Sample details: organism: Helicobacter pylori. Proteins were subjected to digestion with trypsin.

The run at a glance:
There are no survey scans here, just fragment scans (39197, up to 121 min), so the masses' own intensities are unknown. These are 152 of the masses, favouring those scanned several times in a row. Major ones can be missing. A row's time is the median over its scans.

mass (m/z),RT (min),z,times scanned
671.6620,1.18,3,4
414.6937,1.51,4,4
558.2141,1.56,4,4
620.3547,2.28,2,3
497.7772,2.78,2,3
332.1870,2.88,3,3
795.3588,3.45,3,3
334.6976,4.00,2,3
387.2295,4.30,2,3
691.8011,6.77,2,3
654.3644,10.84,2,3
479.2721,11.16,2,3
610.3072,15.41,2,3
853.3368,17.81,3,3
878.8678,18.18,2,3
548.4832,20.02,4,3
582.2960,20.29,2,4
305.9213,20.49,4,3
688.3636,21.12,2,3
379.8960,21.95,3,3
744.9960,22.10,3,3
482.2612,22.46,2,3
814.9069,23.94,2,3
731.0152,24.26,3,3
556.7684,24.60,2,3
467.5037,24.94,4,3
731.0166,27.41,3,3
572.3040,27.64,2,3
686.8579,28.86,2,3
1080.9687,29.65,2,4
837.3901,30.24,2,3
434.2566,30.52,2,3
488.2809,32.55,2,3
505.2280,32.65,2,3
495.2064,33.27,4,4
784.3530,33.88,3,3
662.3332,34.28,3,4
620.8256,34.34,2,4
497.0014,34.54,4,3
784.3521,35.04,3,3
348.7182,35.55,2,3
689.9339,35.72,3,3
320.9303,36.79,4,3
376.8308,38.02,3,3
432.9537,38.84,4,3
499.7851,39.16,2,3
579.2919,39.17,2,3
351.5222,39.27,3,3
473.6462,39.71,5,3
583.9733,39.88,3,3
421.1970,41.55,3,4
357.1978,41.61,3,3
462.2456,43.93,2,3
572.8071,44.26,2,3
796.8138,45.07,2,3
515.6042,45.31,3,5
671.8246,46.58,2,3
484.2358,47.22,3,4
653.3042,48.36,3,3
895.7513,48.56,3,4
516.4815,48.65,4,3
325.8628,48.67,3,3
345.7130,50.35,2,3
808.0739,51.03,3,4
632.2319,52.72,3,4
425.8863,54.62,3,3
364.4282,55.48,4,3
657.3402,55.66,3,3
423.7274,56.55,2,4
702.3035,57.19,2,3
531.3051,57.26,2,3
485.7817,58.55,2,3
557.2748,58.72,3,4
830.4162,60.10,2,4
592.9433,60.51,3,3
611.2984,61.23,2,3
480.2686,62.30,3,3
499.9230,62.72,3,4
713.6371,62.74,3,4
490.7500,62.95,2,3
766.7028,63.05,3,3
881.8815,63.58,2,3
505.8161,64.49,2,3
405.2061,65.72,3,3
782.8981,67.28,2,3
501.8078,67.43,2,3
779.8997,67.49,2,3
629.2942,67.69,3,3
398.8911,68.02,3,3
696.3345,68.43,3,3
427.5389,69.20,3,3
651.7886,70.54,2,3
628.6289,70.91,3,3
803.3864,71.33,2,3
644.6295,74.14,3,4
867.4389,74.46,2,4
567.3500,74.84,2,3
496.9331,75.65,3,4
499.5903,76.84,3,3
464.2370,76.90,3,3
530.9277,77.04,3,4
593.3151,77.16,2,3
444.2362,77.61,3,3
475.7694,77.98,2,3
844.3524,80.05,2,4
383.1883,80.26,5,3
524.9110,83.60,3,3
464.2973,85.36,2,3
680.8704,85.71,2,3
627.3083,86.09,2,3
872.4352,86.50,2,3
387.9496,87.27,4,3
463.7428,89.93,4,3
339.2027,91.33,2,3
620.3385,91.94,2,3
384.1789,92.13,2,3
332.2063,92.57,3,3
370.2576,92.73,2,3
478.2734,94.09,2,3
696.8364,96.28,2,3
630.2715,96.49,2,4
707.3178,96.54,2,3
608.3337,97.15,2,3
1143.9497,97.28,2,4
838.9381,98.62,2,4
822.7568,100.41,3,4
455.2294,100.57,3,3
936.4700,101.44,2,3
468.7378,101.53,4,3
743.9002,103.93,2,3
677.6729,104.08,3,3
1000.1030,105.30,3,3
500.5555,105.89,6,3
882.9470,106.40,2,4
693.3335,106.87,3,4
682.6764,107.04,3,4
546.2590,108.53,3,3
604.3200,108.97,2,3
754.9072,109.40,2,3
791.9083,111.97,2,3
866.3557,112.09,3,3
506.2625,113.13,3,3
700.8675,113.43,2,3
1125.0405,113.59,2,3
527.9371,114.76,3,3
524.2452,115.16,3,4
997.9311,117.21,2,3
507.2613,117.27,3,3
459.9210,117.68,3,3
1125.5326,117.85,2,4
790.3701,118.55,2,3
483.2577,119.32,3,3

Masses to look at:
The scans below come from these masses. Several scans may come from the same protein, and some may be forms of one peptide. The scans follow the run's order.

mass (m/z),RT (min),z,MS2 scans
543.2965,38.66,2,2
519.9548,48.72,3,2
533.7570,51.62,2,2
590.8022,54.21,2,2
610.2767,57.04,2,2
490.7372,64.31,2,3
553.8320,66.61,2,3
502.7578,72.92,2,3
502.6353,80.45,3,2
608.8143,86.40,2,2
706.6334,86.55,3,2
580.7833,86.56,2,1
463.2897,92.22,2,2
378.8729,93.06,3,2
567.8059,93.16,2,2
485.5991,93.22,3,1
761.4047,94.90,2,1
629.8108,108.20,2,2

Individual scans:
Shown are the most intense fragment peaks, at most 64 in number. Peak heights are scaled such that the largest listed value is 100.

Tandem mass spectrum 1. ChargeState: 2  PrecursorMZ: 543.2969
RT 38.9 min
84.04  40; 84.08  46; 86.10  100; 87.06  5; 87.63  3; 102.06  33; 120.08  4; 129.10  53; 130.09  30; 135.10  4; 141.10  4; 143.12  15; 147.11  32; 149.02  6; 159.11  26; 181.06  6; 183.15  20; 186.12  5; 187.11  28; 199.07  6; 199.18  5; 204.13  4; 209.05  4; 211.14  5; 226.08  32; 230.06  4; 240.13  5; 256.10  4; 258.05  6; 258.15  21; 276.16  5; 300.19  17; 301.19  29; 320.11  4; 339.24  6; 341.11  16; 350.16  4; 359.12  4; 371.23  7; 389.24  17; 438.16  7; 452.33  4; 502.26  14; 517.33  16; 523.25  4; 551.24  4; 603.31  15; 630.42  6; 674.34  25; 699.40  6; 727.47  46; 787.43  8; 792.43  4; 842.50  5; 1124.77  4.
Peak annotations:
- 147.11: y1+
- 276.16: y2+
- 389.24: y3+
- 517.33: y4+
- 630.42: y5+
- 727.47: y6+
- 842.50: y7+
- 359.12: b3+
- 129.10: y1-H2O+
- 130.09: y1-NH3+
- 258.15: y2-H2O+
- 371.23: y3-H2O+
- 226.08: b2-H2O+
- 341.11: b3-H2O+
- 438.16: b4-H2O+
- 551.24: b5-H2O+
- 792.43: b7-H2O+
- 102.06: a1+
- 183.15: internal PI-CO
- 211.14: internal PI
- 339.24: internal PIK
- 452.33: internal PIKL
- 84.04: imm(E-H2O)
- 84.08: imm(K-NH3)
- 86.10: imm(L/I)
- 87.06: imm(N)
Putative peptide: ENDPIKLEK, 0.99
From: DNA topoisomerase 1 (topA, P55991)

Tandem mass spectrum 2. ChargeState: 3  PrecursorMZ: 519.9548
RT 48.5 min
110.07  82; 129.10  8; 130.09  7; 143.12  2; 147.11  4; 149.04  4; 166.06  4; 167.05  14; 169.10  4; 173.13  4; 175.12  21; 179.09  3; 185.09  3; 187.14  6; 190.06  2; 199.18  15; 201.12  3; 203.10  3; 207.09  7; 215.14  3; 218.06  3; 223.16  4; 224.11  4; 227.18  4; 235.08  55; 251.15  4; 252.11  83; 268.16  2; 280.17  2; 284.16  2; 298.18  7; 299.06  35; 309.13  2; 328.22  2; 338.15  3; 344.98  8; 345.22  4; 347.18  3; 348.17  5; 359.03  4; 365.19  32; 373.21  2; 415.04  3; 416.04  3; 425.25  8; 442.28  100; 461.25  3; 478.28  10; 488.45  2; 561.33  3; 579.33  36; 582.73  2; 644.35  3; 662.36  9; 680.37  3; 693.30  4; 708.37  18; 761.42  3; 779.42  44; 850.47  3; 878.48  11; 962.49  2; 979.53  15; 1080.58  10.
Peak annotations:
- 175.12: y1+
- 345.22: y3+
- 442.28: y4+
- 708.37: y6+
- 779.42: y7+
- 878.48: y8+
- 1080.58: y10+
- 252.11: b2+
- 365.19: b3+
- 478.28: b4+
- 680.37: b6+
- 850.47: b8+
- 979.53: b9+
- 425.25: y4-NH3+
- 235.08: b2-NH3+
- 347.18: b3-H2O+
- 348.17: b3-NH3+
- 461.25: b4-NH3+
- 662.36: b6-H2O+
- 761.42: b7-H2O+
- 962.49: b9-NH3+
- 224.11: a2+
- 169.10: internal PA
- 173.13: internal TV-CO
- 185.09: internal TT-H2O
- 187.14: internal IT-CO
- 199.18: internal II-CO
- 201.12: internal TV
- 203.10: internal TT
- 215.14: internal IT
- 223.16: internal HI-CO
- 227.18: internal II
- 251.15: internal HI
- 268.16: internal PAV
- 328.22: internal IIT
- 338.15: internal AEH
- 373.21: internal TTVA
- 110.07: imm(H)
Putative peptide: NHIITTVAEHPAVR, 0.99
From: Cysteine desulfurase IscS (iscS, Q9ZML2)

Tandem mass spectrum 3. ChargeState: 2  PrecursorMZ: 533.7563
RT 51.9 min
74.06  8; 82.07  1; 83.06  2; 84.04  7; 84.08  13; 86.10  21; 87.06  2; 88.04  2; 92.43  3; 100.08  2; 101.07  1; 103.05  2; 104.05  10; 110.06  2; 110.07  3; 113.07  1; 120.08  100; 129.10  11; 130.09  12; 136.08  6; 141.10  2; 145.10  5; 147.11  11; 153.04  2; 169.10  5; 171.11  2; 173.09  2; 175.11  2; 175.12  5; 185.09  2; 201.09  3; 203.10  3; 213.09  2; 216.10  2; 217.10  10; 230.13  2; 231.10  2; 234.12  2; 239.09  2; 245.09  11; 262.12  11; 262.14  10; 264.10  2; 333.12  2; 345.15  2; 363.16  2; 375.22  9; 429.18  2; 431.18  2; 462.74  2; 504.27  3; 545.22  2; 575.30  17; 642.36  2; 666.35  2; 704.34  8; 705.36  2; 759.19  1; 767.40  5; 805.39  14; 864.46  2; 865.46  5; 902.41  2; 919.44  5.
Peak annotations:
- 147.11: y1+
- 262.14: y2+
- 375.22: y3+
- 504.27: y4+
- 575.30: y5+
- 704.34: y6+
- 805.39: y7+
- 919.44: y8+
- 262.12: b2+
- 129.10: y1-H2O+
- 130.09: y1-NH3+
- 902.41: y8-NH3+
- 245.09: b2-NH3+
- 345.15: b3-H2O+
- 234.12: a2+
- 173.09: internal EA-CO
- 201.09: internal EA
- 203.10: internal TE-CO
- 213.09: internal TE-H2O
- 216.10: internal NT
- 231.10: internal TE
- 431.18: internal TEAE
- 74.06: imm(T)
- 84.04: imm(E-H2O)
- 84.08: imm(K-NH3)
- 86.10: imm(L/I)
- 87.06: imm(N)
- 88.04: imm(D)
- 120.08: imm(F)
Putative peptide: FNTEAEIDK, 0.99
From: Cysteine desulfurase IscS (iscS, Q9ZML2)

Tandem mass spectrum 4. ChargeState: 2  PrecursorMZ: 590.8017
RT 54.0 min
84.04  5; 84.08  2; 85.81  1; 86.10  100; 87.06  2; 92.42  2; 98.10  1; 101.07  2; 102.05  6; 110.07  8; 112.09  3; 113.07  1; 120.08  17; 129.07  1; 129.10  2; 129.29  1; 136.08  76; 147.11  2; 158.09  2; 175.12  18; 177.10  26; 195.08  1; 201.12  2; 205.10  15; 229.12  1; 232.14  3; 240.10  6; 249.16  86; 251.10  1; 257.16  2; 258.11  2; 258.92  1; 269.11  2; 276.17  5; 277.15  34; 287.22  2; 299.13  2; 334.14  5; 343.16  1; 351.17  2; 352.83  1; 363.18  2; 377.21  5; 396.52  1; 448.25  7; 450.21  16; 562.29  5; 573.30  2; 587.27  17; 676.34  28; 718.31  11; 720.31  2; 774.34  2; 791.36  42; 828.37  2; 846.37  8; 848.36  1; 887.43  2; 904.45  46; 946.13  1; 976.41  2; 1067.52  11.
Peak annotations:
- 175.12: y1+
- 276.17: y2+
- 377.21: y3+
- 448.25: y4+
- 562.29: y5+
- 676.34: y6+
- 791.36: y7+
- 904.45: y8+
- 1067.52: y9+
- 277.15: b2+
- 158.09: y1-NH3+
- 774.34: y7-NH3+
- 887.43: b8-H2O+
- 249.16: a2+
- 201.12: internal LD-CO
- 229.12: internal LD
- 86.10: imm(L/I)
- 87.06: imm(N)
- 112.09: imm(R-NH3)
- 136.08: imm(Y)
Putative peptide: IYLDNNATTR, 0.99
From: Cysteine desulfurase IscS (iscS, Q9ZML2)

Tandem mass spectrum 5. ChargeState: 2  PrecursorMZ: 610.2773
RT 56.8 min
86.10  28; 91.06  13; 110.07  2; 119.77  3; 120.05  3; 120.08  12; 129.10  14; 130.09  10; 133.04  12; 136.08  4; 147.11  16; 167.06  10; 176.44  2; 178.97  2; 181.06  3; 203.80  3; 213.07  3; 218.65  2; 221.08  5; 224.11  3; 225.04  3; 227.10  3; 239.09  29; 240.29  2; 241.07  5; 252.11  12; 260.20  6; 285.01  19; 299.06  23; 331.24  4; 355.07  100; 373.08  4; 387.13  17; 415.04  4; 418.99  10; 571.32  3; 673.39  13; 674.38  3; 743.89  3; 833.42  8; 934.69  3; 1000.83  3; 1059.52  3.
Peak annotations:
- 147.11: y1+
- 260.20: y2+
- 331.24: y3+
- 673.39: y7+
- 833.42: y8+
- 1059.52: y10+
- 387.13: b3+
- 129.10: y1-H2O+
- 130.09: y1-NH3+
- 133.04: a1+
- 86.10: imm(L/I)
Putative peptide: C(cam)PEC(cam)GGDIALK, 0.99
From: DNA topoisomerase 1 (topA, P55991)

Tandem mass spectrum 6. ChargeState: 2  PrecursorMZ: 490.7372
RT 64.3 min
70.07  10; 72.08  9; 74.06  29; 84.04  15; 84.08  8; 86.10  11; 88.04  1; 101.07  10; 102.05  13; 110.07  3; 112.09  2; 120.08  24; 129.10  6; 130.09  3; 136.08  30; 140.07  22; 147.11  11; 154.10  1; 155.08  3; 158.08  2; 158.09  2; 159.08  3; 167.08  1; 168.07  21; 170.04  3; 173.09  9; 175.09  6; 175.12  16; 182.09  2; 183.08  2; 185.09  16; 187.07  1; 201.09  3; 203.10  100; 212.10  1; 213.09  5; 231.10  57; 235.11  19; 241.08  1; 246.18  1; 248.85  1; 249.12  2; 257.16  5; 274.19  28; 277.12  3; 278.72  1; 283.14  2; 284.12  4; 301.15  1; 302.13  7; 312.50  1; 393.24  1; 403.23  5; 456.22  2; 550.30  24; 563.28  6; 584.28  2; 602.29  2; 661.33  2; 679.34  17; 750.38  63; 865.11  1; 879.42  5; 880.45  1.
Peak annotations:
- 175.12: y1+
- 274.19: y2+
- 403.23: y3+
- 550.30: y4+
- 679.34: y5+
- 750.38: y6+
- 879.42: y7+
- 231.10: b2+
- 302.13: b3+
- 158.09: y1-NH3+
- 257.16: y2-NH3+
- 661.33: y5-H2O+
- 213.09: b2-H2O+
- 284.12: b3-H2O+
- 74.06: a1+
- 203.10: a2+
- 173.09: internal EA-CO
- 183.08: internal EA-H2O
- 201.09: internal EA
- 249.12: internal EF-CO
- 277.12: internal EF
- 72.08: imm(V)
- 84.04: imm(E-H2O)
- 102.05: imm(E)
- 112.09: imm(R-NH3)
- 120.08: imm(F)
Putative peptide: TEAEFEVR, 0.99
From: Succinyl-CoA:3-ketoacid coenzyme A transferase subunit B (scoB, P56007)

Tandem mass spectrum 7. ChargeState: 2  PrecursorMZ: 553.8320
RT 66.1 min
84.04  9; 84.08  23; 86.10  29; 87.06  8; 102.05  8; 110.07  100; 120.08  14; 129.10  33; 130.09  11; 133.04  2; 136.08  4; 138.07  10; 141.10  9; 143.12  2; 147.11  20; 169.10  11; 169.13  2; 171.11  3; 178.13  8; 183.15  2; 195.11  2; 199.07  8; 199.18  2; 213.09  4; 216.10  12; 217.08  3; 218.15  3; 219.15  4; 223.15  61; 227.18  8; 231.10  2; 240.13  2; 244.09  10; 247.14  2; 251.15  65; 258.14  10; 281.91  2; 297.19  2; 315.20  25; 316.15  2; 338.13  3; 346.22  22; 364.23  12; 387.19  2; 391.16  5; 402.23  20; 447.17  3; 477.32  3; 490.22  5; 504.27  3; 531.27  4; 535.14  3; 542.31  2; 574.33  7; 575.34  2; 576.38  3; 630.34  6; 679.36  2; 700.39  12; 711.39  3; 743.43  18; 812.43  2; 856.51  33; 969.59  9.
Peak annotations:
- 147.11: y1+
- 218.15: y2+
- 315.20: y3+
- 402.23: y4+
- 531.27: y5+
- 630.34: y6+
- 743.43: y7+
- 856.51: y8+
- 969.59: y9+
- 251.15: b2+
- 364.23: b3+
- 477.32: b4+
- 576.38: b5+
- 129.10: y1-H2O+
- 130.09: y1-NH3+
- 297.19: y3-H2O+
- 346.22: b3-H2O+
- 223.15: a2+
- 141.10: internal PA-CO
- 169.10: internal PA
- 199.07: internal ES-H2O
- 199.18: internal LI-CO
- 217.08: internal ES
- 227.18: internal LI
- 316.15: internal VES
- 84.04: imm(E-H2O)
- 84.08: imm(K-NH3)
- 86.10: imm(L/I)
- 102.05: imm(E)
- 110.07: imm(H)
Putative peptide: HLIIVESPAK, 0.99
From: DNA topoisomerase 1 (topA, P55991)

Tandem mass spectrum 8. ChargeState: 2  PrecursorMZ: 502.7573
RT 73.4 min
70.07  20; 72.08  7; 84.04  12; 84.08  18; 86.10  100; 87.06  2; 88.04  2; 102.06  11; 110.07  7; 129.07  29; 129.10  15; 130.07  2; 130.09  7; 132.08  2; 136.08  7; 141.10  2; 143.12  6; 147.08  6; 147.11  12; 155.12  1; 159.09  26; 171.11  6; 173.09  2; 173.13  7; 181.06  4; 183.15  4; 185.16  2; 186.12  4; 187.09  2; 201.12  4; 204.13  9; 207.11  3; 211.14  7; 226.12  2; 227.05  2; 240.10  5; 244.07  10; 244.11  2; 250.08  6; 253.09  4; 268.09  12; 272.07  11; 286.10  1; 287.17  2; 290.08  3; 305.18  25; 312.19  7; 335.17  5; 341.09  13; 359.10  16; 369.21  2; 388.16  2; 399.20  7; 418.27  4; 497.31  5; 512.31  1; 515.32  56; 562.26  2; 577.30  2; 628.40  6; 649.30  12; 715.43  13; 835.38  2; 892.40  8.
Peak annotations:
- 147.11: y1+
- 204.13: y2+
- 305.18: y3+
- 418.27: y4+
- 515.32: y5+
- 628.40: y6+
- 715.43: y7+
- 290.08: b2+
- 129.10: y1-H2O+
- 130.09: y1-NH3+
- 186.12: y2-H2O+
- 287.17: y3-H2O+
- 201.12: y4-NH3++
- 497.31: y5-H2O+
- 272.07: b2-H2O+
- 359.10: b3-H2O+
- 102.06: a1+
- 183.15: internal LP-CO
- 211.14: internal LP
- 312.19: internal PLT
- 369.21: internal PLTG
- 70.07: imm(P)
- 84.04: imm(E-H2O)
- 84.08: imm(K-NH3)
- 86.10: imm(L/I)
Putative peptide: EC(cam)SLPLTGK, 0.99
From: Succinyl-CoA:3-ketoacid coenzyme A transferase subunit B (scoB, P56007)
Likely also present: LGWSYHDK (2+, m/z 503.24): b2+ 171.11, y3+ 399.20, y4+ 562.26, y5+ 649.30, y6+ 835.38, y7+ 892.40

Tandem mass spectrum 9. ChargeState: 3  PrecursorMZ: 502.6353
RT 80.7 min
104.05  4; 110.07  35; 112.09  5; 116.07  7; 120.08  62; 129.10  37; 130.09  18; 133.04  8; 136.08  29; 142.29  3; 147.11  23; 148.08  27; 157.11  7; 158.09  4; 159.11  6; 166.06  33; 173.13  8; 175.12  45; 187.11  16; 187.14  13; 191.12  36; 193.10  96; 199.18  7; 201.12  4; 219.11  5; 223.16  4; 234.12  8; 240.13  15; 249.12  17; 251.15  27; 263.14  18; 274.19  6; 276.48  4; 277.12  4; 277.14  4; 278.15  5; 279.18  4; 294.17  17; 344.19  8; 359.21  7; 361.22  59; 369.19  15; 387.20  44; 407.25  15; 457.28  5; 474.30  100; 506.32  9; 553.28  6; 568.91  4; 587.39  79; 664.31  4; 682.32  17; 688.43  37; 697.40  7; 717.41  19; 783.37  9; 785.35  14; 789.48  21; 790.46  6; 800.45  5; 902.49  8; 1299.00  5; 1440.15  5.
Peak annotations:
- 175.12: y1+
- 274.19: y2+
- 361.22: y3+
- 474.30: y4+
- 587.39: y5+
- 688.43: y6+
- 789.48: y7+
- 251.15: b2+
- 407.25: b3+
- 506.32: b4+
- 717.41: b6+
- 359.21: b6++
- 157.11: y1-H2O+
- 158.09: y1-NH3+
- 344.19: y3-NH3+
- 457.28: y4-NH3+
- 800.45: b7-H2O+
- 902.49: b8-NH3+
- 223.16: a2+
- 159.11: internal SV-CO
- 173.13: internal IS-CO
- 187.11: internal SV
- 201.12: internal IS
- 294.17: internal HR
- 110.07: imm(H)
- 112.09: imm(R-NH3)
Putative peptide: IHRVPNTTLISVR, 0.99
From: a variant or close relative of Cysteine desulfurase IscS (iscS, Q9ZML2)

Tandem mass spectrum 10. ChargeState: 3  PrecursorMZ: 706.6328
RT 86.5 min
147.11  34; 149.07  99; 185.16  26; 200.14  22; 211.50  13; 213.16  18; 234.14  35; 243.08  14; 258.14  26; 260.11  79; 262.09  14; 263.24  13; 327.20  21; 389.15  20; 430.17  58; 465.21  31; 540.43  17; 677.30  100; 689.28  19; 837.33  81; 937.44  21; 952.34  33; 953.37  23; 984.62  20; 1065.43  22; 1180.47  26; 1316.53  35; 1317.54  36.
Peak annotations:
- 147.11: y1+
- 234.14: y2+
- 465.21: y4+
- 677.30: y6+
- 837.33: y7+
- 952.34: y8+
- 1065.43: y9+
- 1316.53: y11+
- 260.11: b2+
- 389.15: b3+
- 689.28: b5+
- 243.08: b2-NH3+
- 430.17: internal EYH
- 1317.54: y11+ iso1
Putative peptide: MQEYHIHNLDC(cam)PDC(cam)ASK, 0.99
From: Cadmium, zinc and cobalt-transporting ATPase (cadA, Q59465)

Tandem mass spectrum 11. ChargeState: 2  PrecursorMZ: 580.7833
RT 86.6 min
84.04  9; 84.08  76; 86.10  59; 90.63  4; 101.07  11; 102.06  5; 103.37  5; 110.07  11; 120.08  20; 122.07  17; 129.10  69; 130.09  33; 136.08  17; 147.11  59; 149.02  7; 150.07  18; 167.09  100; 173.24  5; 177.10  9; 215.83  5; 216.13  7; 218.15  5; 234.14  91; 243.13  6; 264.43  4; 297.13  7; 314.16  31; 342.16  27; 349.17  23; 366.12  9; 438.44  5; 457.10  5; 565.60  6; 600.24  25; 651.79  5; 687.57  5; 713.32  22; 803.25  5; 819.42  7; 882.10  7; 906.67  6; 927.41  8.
Peak annotations:
- 147.11: y1+
- 234.14: y2+
- 349.17: y3+
- 342.16: b2+
- 600.24: b4+
- 713.32: b5+
- 927.41: b7+
- 129.10: y1-H2O+
- 130.09: y1-NH3+
- 216.13: y2-H2O+
- 167.09: a1+
- 314.16: a2+
- 243.13: internal EI
- 84.04: imm(E-H2O)
- 84.08: imm(K-NH3)
- 86.10: imm(L/I)
- 102.06: imm(E)
- 110.07: imm(H)
- 120.08: imm(F)
Putative peptide: (cam)-HFEEIVDSK, 0.50; H(cam)FEEIVDSK, 0.20
From: DNA topoisomerase 1 (topA, P55991), if the peptide is right

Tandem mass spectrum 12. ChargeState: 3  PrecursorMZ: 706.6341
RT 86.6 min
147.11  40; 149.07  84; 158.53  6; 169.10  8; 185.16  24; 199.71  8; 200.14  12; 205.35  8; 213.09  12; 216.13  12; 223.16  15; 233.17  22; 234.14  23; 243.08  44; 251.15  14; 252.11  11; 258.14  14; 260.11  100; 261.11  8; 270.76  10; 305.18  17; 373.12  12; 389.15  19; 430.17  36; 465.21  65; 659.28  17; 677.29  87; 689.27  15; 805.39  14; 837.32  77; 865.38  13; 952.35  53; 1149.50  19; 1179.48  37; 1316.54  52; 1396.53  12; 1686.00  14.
The same precursor as scan 10 and at about the same time. The peaks in common include that scan's b5+, y1+, y2+, y4+, y6+, y7+, y8+ and y11+.
Peak annotations:
- 147.11: y1+
- 234.14: y2+
- 305.18: y3+
- 465.21: y4+
- 677.29: y6+
- 837.32: y7+
- 952.35: y8+
- 1179.48: y10+
- 1316.54: y11+
- 865.38: y14++
- 260.11: b2+
- 389.15: b3+
- 689.27: b5+
- 216.13: y2-H2O+
- 659.28: y6-H2O+
- 243.08: b2-NH3+
- 1149.50: b9-NH3+
- 213.09: internal PD
- 223.16: internal HI-CO
- 251.15: internal HI
- 252.11: internal HN
- 373.12: internal DC(cam)P
- 430.17: internal EYH
Putative peptide: MQEYHIHNLDC(cam)PDC(cam)ASK, 0.99
From: Cadmium, zinc and cobalt-transporting ATPase (cadA, Q59465)

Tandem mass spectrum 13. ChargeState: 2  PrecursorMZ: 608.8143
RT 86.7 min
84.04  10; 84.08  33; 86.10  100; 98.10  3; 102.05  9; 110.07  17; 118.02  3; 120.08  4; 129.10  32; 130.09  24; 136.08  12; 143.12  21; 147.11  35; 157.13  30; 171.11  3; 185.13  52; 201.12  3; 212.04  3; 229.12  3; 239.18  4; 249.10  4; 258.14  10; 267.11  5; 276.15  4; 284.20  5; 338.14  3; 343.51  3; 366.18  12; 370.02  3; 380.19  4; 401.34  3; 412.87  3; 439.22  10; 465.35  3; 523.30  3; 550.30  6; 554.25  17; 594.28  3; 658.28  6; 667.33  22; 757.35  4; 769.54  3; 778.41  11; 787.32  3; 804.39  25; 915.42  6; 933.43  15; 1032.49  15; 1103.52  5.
Peak annotations:
- 147.11: y1+
- 276.15: y2+
- 439.22: y3+
- 554.25: y4+
- 667.33: y5+
- 804.39: y6+
- 933.43: y7+
- 1032.49: y8+
- 1103.52: y9+
- 185.13: b2+
- 284.20: b3+
- 550.30: b5+
- 778.41: b7+
- 129.10: y1-H2O+
- 130.09: y1-NH3+
- 258.14: y2-H2O+
- 915.42: y7-H2O+
- 157.13: a2+
- 143.12: internal AV-CO
- 171.11: internal AV
- 201.12: internal VE-CO
- 229.12: internal VE
- 249.10: internal EH-H2O
- 267.11: internal EH
- 366.18: internal VEH
- 380.19: internal EHL
- 84.04: imm(E-H2O)
- 84.08: imm(K-NH3)
- 86.10: imm(L/I)
- 102.05: imm(E)
- 110.07: imm(H)
- 136.08: imm(Y)
Putative peptide: LAVEHLDYEK, 0.99
From: Cysteine desulfurase IscS (iscS, Q9ZML2)

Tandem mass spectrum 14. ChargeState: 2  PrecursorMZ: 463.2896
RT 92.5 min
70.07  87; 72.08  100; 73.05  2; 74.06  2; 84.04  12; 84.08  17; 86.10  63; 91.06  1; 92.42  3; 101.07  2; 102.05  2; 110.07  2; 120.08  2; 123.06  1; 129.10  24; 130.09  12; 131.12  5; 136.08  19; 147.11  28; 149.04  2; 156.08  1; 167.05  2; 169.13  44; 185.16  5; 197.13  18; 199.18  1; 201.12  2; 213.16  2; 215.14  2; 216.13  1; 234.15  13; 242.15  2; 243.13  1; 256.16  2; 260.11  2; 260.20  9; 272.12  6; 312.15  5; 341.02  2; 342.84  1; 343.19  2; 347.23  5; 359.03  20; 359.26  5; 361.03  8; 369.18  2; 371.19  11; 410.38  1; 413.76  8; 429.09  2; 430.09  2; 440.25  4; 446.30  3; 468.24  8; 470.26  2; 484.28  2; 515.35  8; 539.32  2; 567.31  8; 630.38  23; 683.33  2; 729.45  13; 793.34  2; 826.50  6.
Peak annotations:
- 147.11: y1+
- 260.20: y2+
- 359.26: y3+
- 515.35: y5+
- 630.38: y6+
- 729.45: y7+
- 826.50: y8+
- 413.76: y8++
- 197.13: b2+
- 468.24: b5+
- 567.31: b6+
- 129.10: y1-H2O+
- 130.09: y1-NH3+
- 169.13: a2+
- 440.25: a5+
- 185.16: internal VI-CO
- 213.16: internal VI
- 256.16: internal GVV
- 272.12: internal VDG
- 312.15: internal PVD
- 369.18: internal PVDG
- 371.19: internal VDGV
- 70.07: imm(P)
- 72.08: imm(V)
- 84.08: imm(K-NH3)
- 86.10: imm(L/I)
Putative peptide: VPVDGVVIK, 0.99
From: a variant or close relative of Cadmium, zinc and cobalt-transporting ATPase (cadA, Q59465)

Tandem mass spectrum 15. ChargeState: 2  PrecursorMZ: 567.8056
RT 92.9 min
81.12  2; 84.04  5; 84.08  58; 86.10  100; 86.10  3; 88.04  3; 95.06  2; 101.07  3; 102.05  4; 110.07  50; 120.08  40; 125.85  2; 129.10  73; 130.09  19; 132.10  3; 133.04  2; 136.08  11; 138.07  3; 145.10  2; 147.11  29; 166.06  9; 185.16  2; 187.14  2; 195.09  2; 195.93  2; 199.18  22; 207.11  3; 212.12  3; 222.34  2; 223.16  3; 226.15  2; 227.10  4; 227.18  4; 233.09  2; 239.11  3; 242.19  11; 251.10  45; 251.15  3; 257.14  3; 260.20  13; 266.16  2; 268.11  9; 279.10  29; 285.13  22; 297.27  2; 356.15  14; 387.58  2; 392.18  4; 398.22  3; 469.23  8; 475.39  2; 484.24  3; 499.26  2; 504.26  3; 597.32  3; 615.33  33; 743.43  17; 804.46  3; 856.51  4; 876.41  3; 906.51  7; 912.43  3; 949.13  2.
Peak annotations:
- 147.11: y1+
- 260.20: y2+
- 615.33: y5+
- 743.43: y6+
- 856.51: y7+
- 279.10: b2+
- 392.18: b3+
- 129.10: y1-H2O+
- 130.09: y1-NH3+
- 242.19: y2-H2O+
- 597.32: y5-H2O+
- 88.04: a1+
- 251.10: a2+
- 226.15: internal KP
- 227.10: internal PE
- 356.15: internal PEE
- 469.23: internal PEEL
- 484.24: internal KPEE
- 84.04: imm(E-H2O)
- 84.08: imm(K-NH3)
- 86.10: imm(L/I)
- 102.05: imm(E)
- 136.08: imm(Y)
Putative peptide: DYLKPEELK, 0.98
From: a variant or close relative of DNA topoisomerase 1 (topA, P55991)

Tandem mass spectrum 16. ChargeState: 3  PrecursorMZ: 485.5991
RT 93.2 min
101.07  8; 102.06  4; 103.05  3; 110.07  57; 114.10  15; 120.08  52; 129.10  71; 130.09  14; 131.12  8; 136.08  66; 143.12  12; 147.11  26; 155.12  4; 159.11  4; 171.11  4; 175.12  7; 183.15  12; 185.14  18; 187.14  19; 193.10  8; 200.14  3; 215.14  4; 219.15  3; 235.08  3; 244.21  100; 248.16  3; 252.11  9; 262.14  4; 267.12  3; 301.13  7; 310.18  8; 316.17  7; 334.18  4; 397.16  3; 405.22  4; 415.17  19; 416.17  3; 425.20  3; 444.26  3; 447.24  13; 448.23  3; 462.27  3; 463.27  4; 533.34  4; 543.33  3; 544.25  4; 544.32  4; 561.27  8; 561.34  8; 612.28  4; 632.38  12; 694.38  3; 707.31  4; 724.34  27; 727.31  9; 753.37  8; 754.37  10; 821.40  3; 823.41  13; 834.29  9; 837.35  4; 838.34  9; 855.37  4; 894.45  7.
Peak annotations:
- 147.11: y1+
- 310.18: y2+
- 447.24: y3+
- 561.27: y4+
- 724.34: y5+
- 823.41: y6+
- 894.45: y7+
- 462.27: b4+
- 561.34: b5+
- 632.38: b6+
- 129.10: y1-H2O+
- 130.09: y1-NH3+
- 544.25: y4-NH3+
- 707.31: y5-NH3+
- 444.26: b4-H2O+
- 543.33: b5-H2O+
- 533.34: a5+
- 143.12: internal VA-CO
- 171.11: internal VA
- 252.11: internal NH
- 301.13: internal HY
- 316.17: internal VFS-H2O
- 334.18: internal VFS
- 405.22: internal FSVA
- 415.17: internal YNH
- 110.07: imm(H)
- 120.08: imm(F)
- 136.08: imm(Y)
Putative peptide: KVFSVAVYNHYK, 0.99
From: ATP-dependent Clp protease ATP-binding subunit ClpX (clpX, O25926)

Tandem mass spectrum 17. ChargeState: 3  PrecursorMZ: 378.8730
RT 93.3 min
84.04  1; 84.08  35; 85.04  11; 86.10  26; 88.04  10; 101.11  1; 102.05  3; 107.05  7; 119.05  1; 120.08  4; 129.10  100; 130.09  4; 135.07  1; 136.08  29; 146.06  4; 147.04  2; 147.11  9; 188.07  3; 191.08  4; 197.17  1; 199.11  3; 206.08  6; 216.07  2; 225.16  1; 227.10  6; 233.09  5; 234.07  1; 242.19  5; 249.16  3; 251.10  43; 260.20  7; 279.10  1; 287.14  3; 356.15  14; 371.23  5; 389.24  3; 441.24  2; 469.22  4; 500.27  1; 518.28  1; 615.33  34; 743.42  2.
Same neutral mass as scan 15, in a different charge state and at about the same time. Shared peaks include scan 15's b2+, y1+, y2+, y5+ and y6+.
Peak annotations:
- 147.11: y1+
- 260.20: y2+
- 389.24: y3+
- 518.28: y4+
- 615.33: y5+
- 743.42: y6+
- 279.10: b2+
- 129.10: y1-H2O+
- 130.09: y1-NH3+
- 242.19: y2-H2O+
- 371.23: y3-H2O+
- 500.27: y4-H2O+
- 88.04: a1+
- 251.10: a2+
- 199.11: internal PE-CO
- 227.10: internal PE
- 356.15: internal PEE
- 84.04: imm(E-H2O)
- 84.08: imm(K-NH3)
- 86.10: imm(L/I)
- 101.11: imm(K)
- 102.05: imm(E)
- 136.08: imm(Y)
Putative peptide: DYLKPEELK, 0.99
From: a variant or close relative of DNA topoisomerase 1 (topA, P55991)

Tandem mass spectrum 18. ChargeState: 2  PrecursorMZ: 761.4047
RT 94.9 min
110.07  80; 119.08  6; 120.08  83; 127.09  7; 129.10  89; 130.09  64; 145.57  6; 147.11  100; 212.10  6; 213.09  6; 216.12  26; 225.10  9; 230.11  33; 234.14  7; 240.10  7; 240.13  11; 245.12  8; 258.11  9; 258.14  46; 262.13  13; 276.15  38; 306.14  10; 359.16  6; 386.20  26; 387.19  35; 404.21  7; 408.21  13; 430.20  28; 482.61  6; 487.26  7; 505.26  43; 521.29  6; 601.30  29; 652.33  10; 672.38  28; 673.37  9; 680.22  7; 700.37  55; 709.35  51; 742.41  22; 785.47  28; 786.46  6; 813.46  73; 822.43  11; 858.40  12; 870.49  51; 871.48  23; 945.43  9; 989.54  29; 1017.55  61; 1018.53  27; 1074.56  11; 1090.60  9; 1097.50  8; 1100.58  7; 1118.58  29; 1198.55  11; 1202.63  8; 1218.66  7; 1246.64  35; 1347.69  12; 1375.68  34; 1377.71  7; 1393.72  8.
Peak annotations:
- 147.11: y1+
- 276.15: y2+
- 404.21: y3+
- 505.26: y4+
- 652.33: y5+
- 709.35: y6+
- 822.43: y7+
- 487.26: b4+
- 601.30: b5+
- 700.37: b6+
- 813.46: b7+
- 870.49: b8+
- 1017.55: b9+
- 1118.58: b10+
- 1246.64: b11+
- 1375.68: b12+
- 129.10: y1-H2O+
- 130.09: y1-NH3+
- 258.14: y2-H2O+
- 386.20: y3-H2O+
- 387.19: y3-NH3+
- 1018.53: y9-NH3+
- 1347.69: y12-H2O+
- 1100.58: b10-H2O+
- 672.38: a6+
- 785.47: a7+
- 1090.60: a10+
- 1218.66: a11+
- 212.10: internal TQ-H2O
- 230.11: internal TQ
- 240.10: internal QE-H2O
- 258.11: internal QE
- 306.14: internal GFT
- 359.16: internal TQE
- 120.08: imm(F)
Putative peptide: RTTQNVLGFTQEK, 0.99
From: ATP-dependent Clp protease ATP-binding subunit ClpX (clpX, O25926)

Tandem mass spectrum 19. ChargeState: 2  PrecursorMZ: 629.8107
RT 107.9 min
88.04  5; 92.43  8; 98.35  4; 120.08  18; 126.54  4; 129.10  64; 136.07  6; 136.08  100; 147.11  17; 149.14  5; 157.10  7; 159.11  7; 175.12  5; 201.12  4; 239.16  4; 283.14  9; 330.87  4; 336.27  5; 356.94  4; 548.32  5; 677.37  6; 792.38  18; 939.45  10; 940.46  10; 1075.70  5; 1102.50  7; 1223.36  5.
Peak annotations:
- 147.11: y1+
- 548.32: y4+
- 677.37: y5+
- 792.38: y6+
- 939.45: y7+
- 157.10: b2+
- 129.10: a2+
- 88.04: imm(D)
- 120.08: imm(F)
- 136.08: imm(Y)
- 940.46: y7+ iso1
Putative peptide: GVYFDEC(cam)LKK, 0.99
From: Cysteine desulfurase IscS (iscS, Q9ZML2)

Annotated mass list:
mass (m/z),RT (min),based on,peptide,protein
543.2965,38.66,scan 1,ENDPIKLEK,topA
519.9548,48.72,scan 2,NHIITTVAEHPAVR,iscS
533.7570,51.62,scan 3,FNTEAEIDK,iscS
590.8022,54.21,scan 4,IYLDNNATTR,iscS
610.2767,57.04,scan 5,C(cam)PEC(cam)GGDIALK,topA
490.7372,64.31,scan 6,TEAEFEVR,scoB
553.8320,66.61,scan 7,HLIIVESPAK,topA
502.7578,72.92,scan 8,EC(cam)SLPLTGK,scoB
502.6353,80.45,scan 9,IHRVPNTTLISVR,a variant or close relative of iscS
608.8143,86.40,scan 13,LAVEHLDYEK,iscS
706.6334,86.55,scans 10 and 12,MQEYHIHNLDC(cam)PDC(cam)ASK,cadA
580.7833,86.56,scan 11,(cam)-HFEEIVDSK (only a guess),"topA, if the peptide is right"
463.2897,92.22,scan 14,VPVDGVVIK,a variant or close relative of cadA
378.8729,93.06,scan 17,DYLKPEELK,a variant or close relative of topA
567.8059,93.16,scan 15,DYLKPEELK,a variant or close relative of topA
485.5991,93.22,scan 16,KVFSVAVYNHYK,clpX
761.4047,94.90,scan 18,RTTQNVLGFTQEK,clpX
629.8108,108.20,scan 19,GVYFDEC(cam)LKK,iscS

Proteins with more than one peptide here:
- Scans 1, 5, 7, 15 and 17: 4 peptides of DNA topoisomerase 1 (topA, P55991) or of its close relatives. Scan 11 may belong here too.
- Scans 2, 3, 4, 9, 13 and 19: 6 peptides of Cysteine desulfurase IscS (iscS, Q9ZML2) or of its close relatives.
- Scans 6 and 8: 2 peptides of Succinyl-CoA:3-ketoacid coenzyme A transferase subunit B (scoB, P56007). These scans cover residues 153-161 and 199-206 of its 207 residues.
- Scans 10, 12 and 14: 2 peptides of Cadmium, zinc and cobalt-transporting ATPase (cadA, Q59465) or of its close relatives.
- Scans 16 and 18: 2 peptides of ATP-dependent Clp protease ATP-binding subunit ClpX (clpX, O25926). These scans cover residues 101-112 and 291-303 of its 446 residues.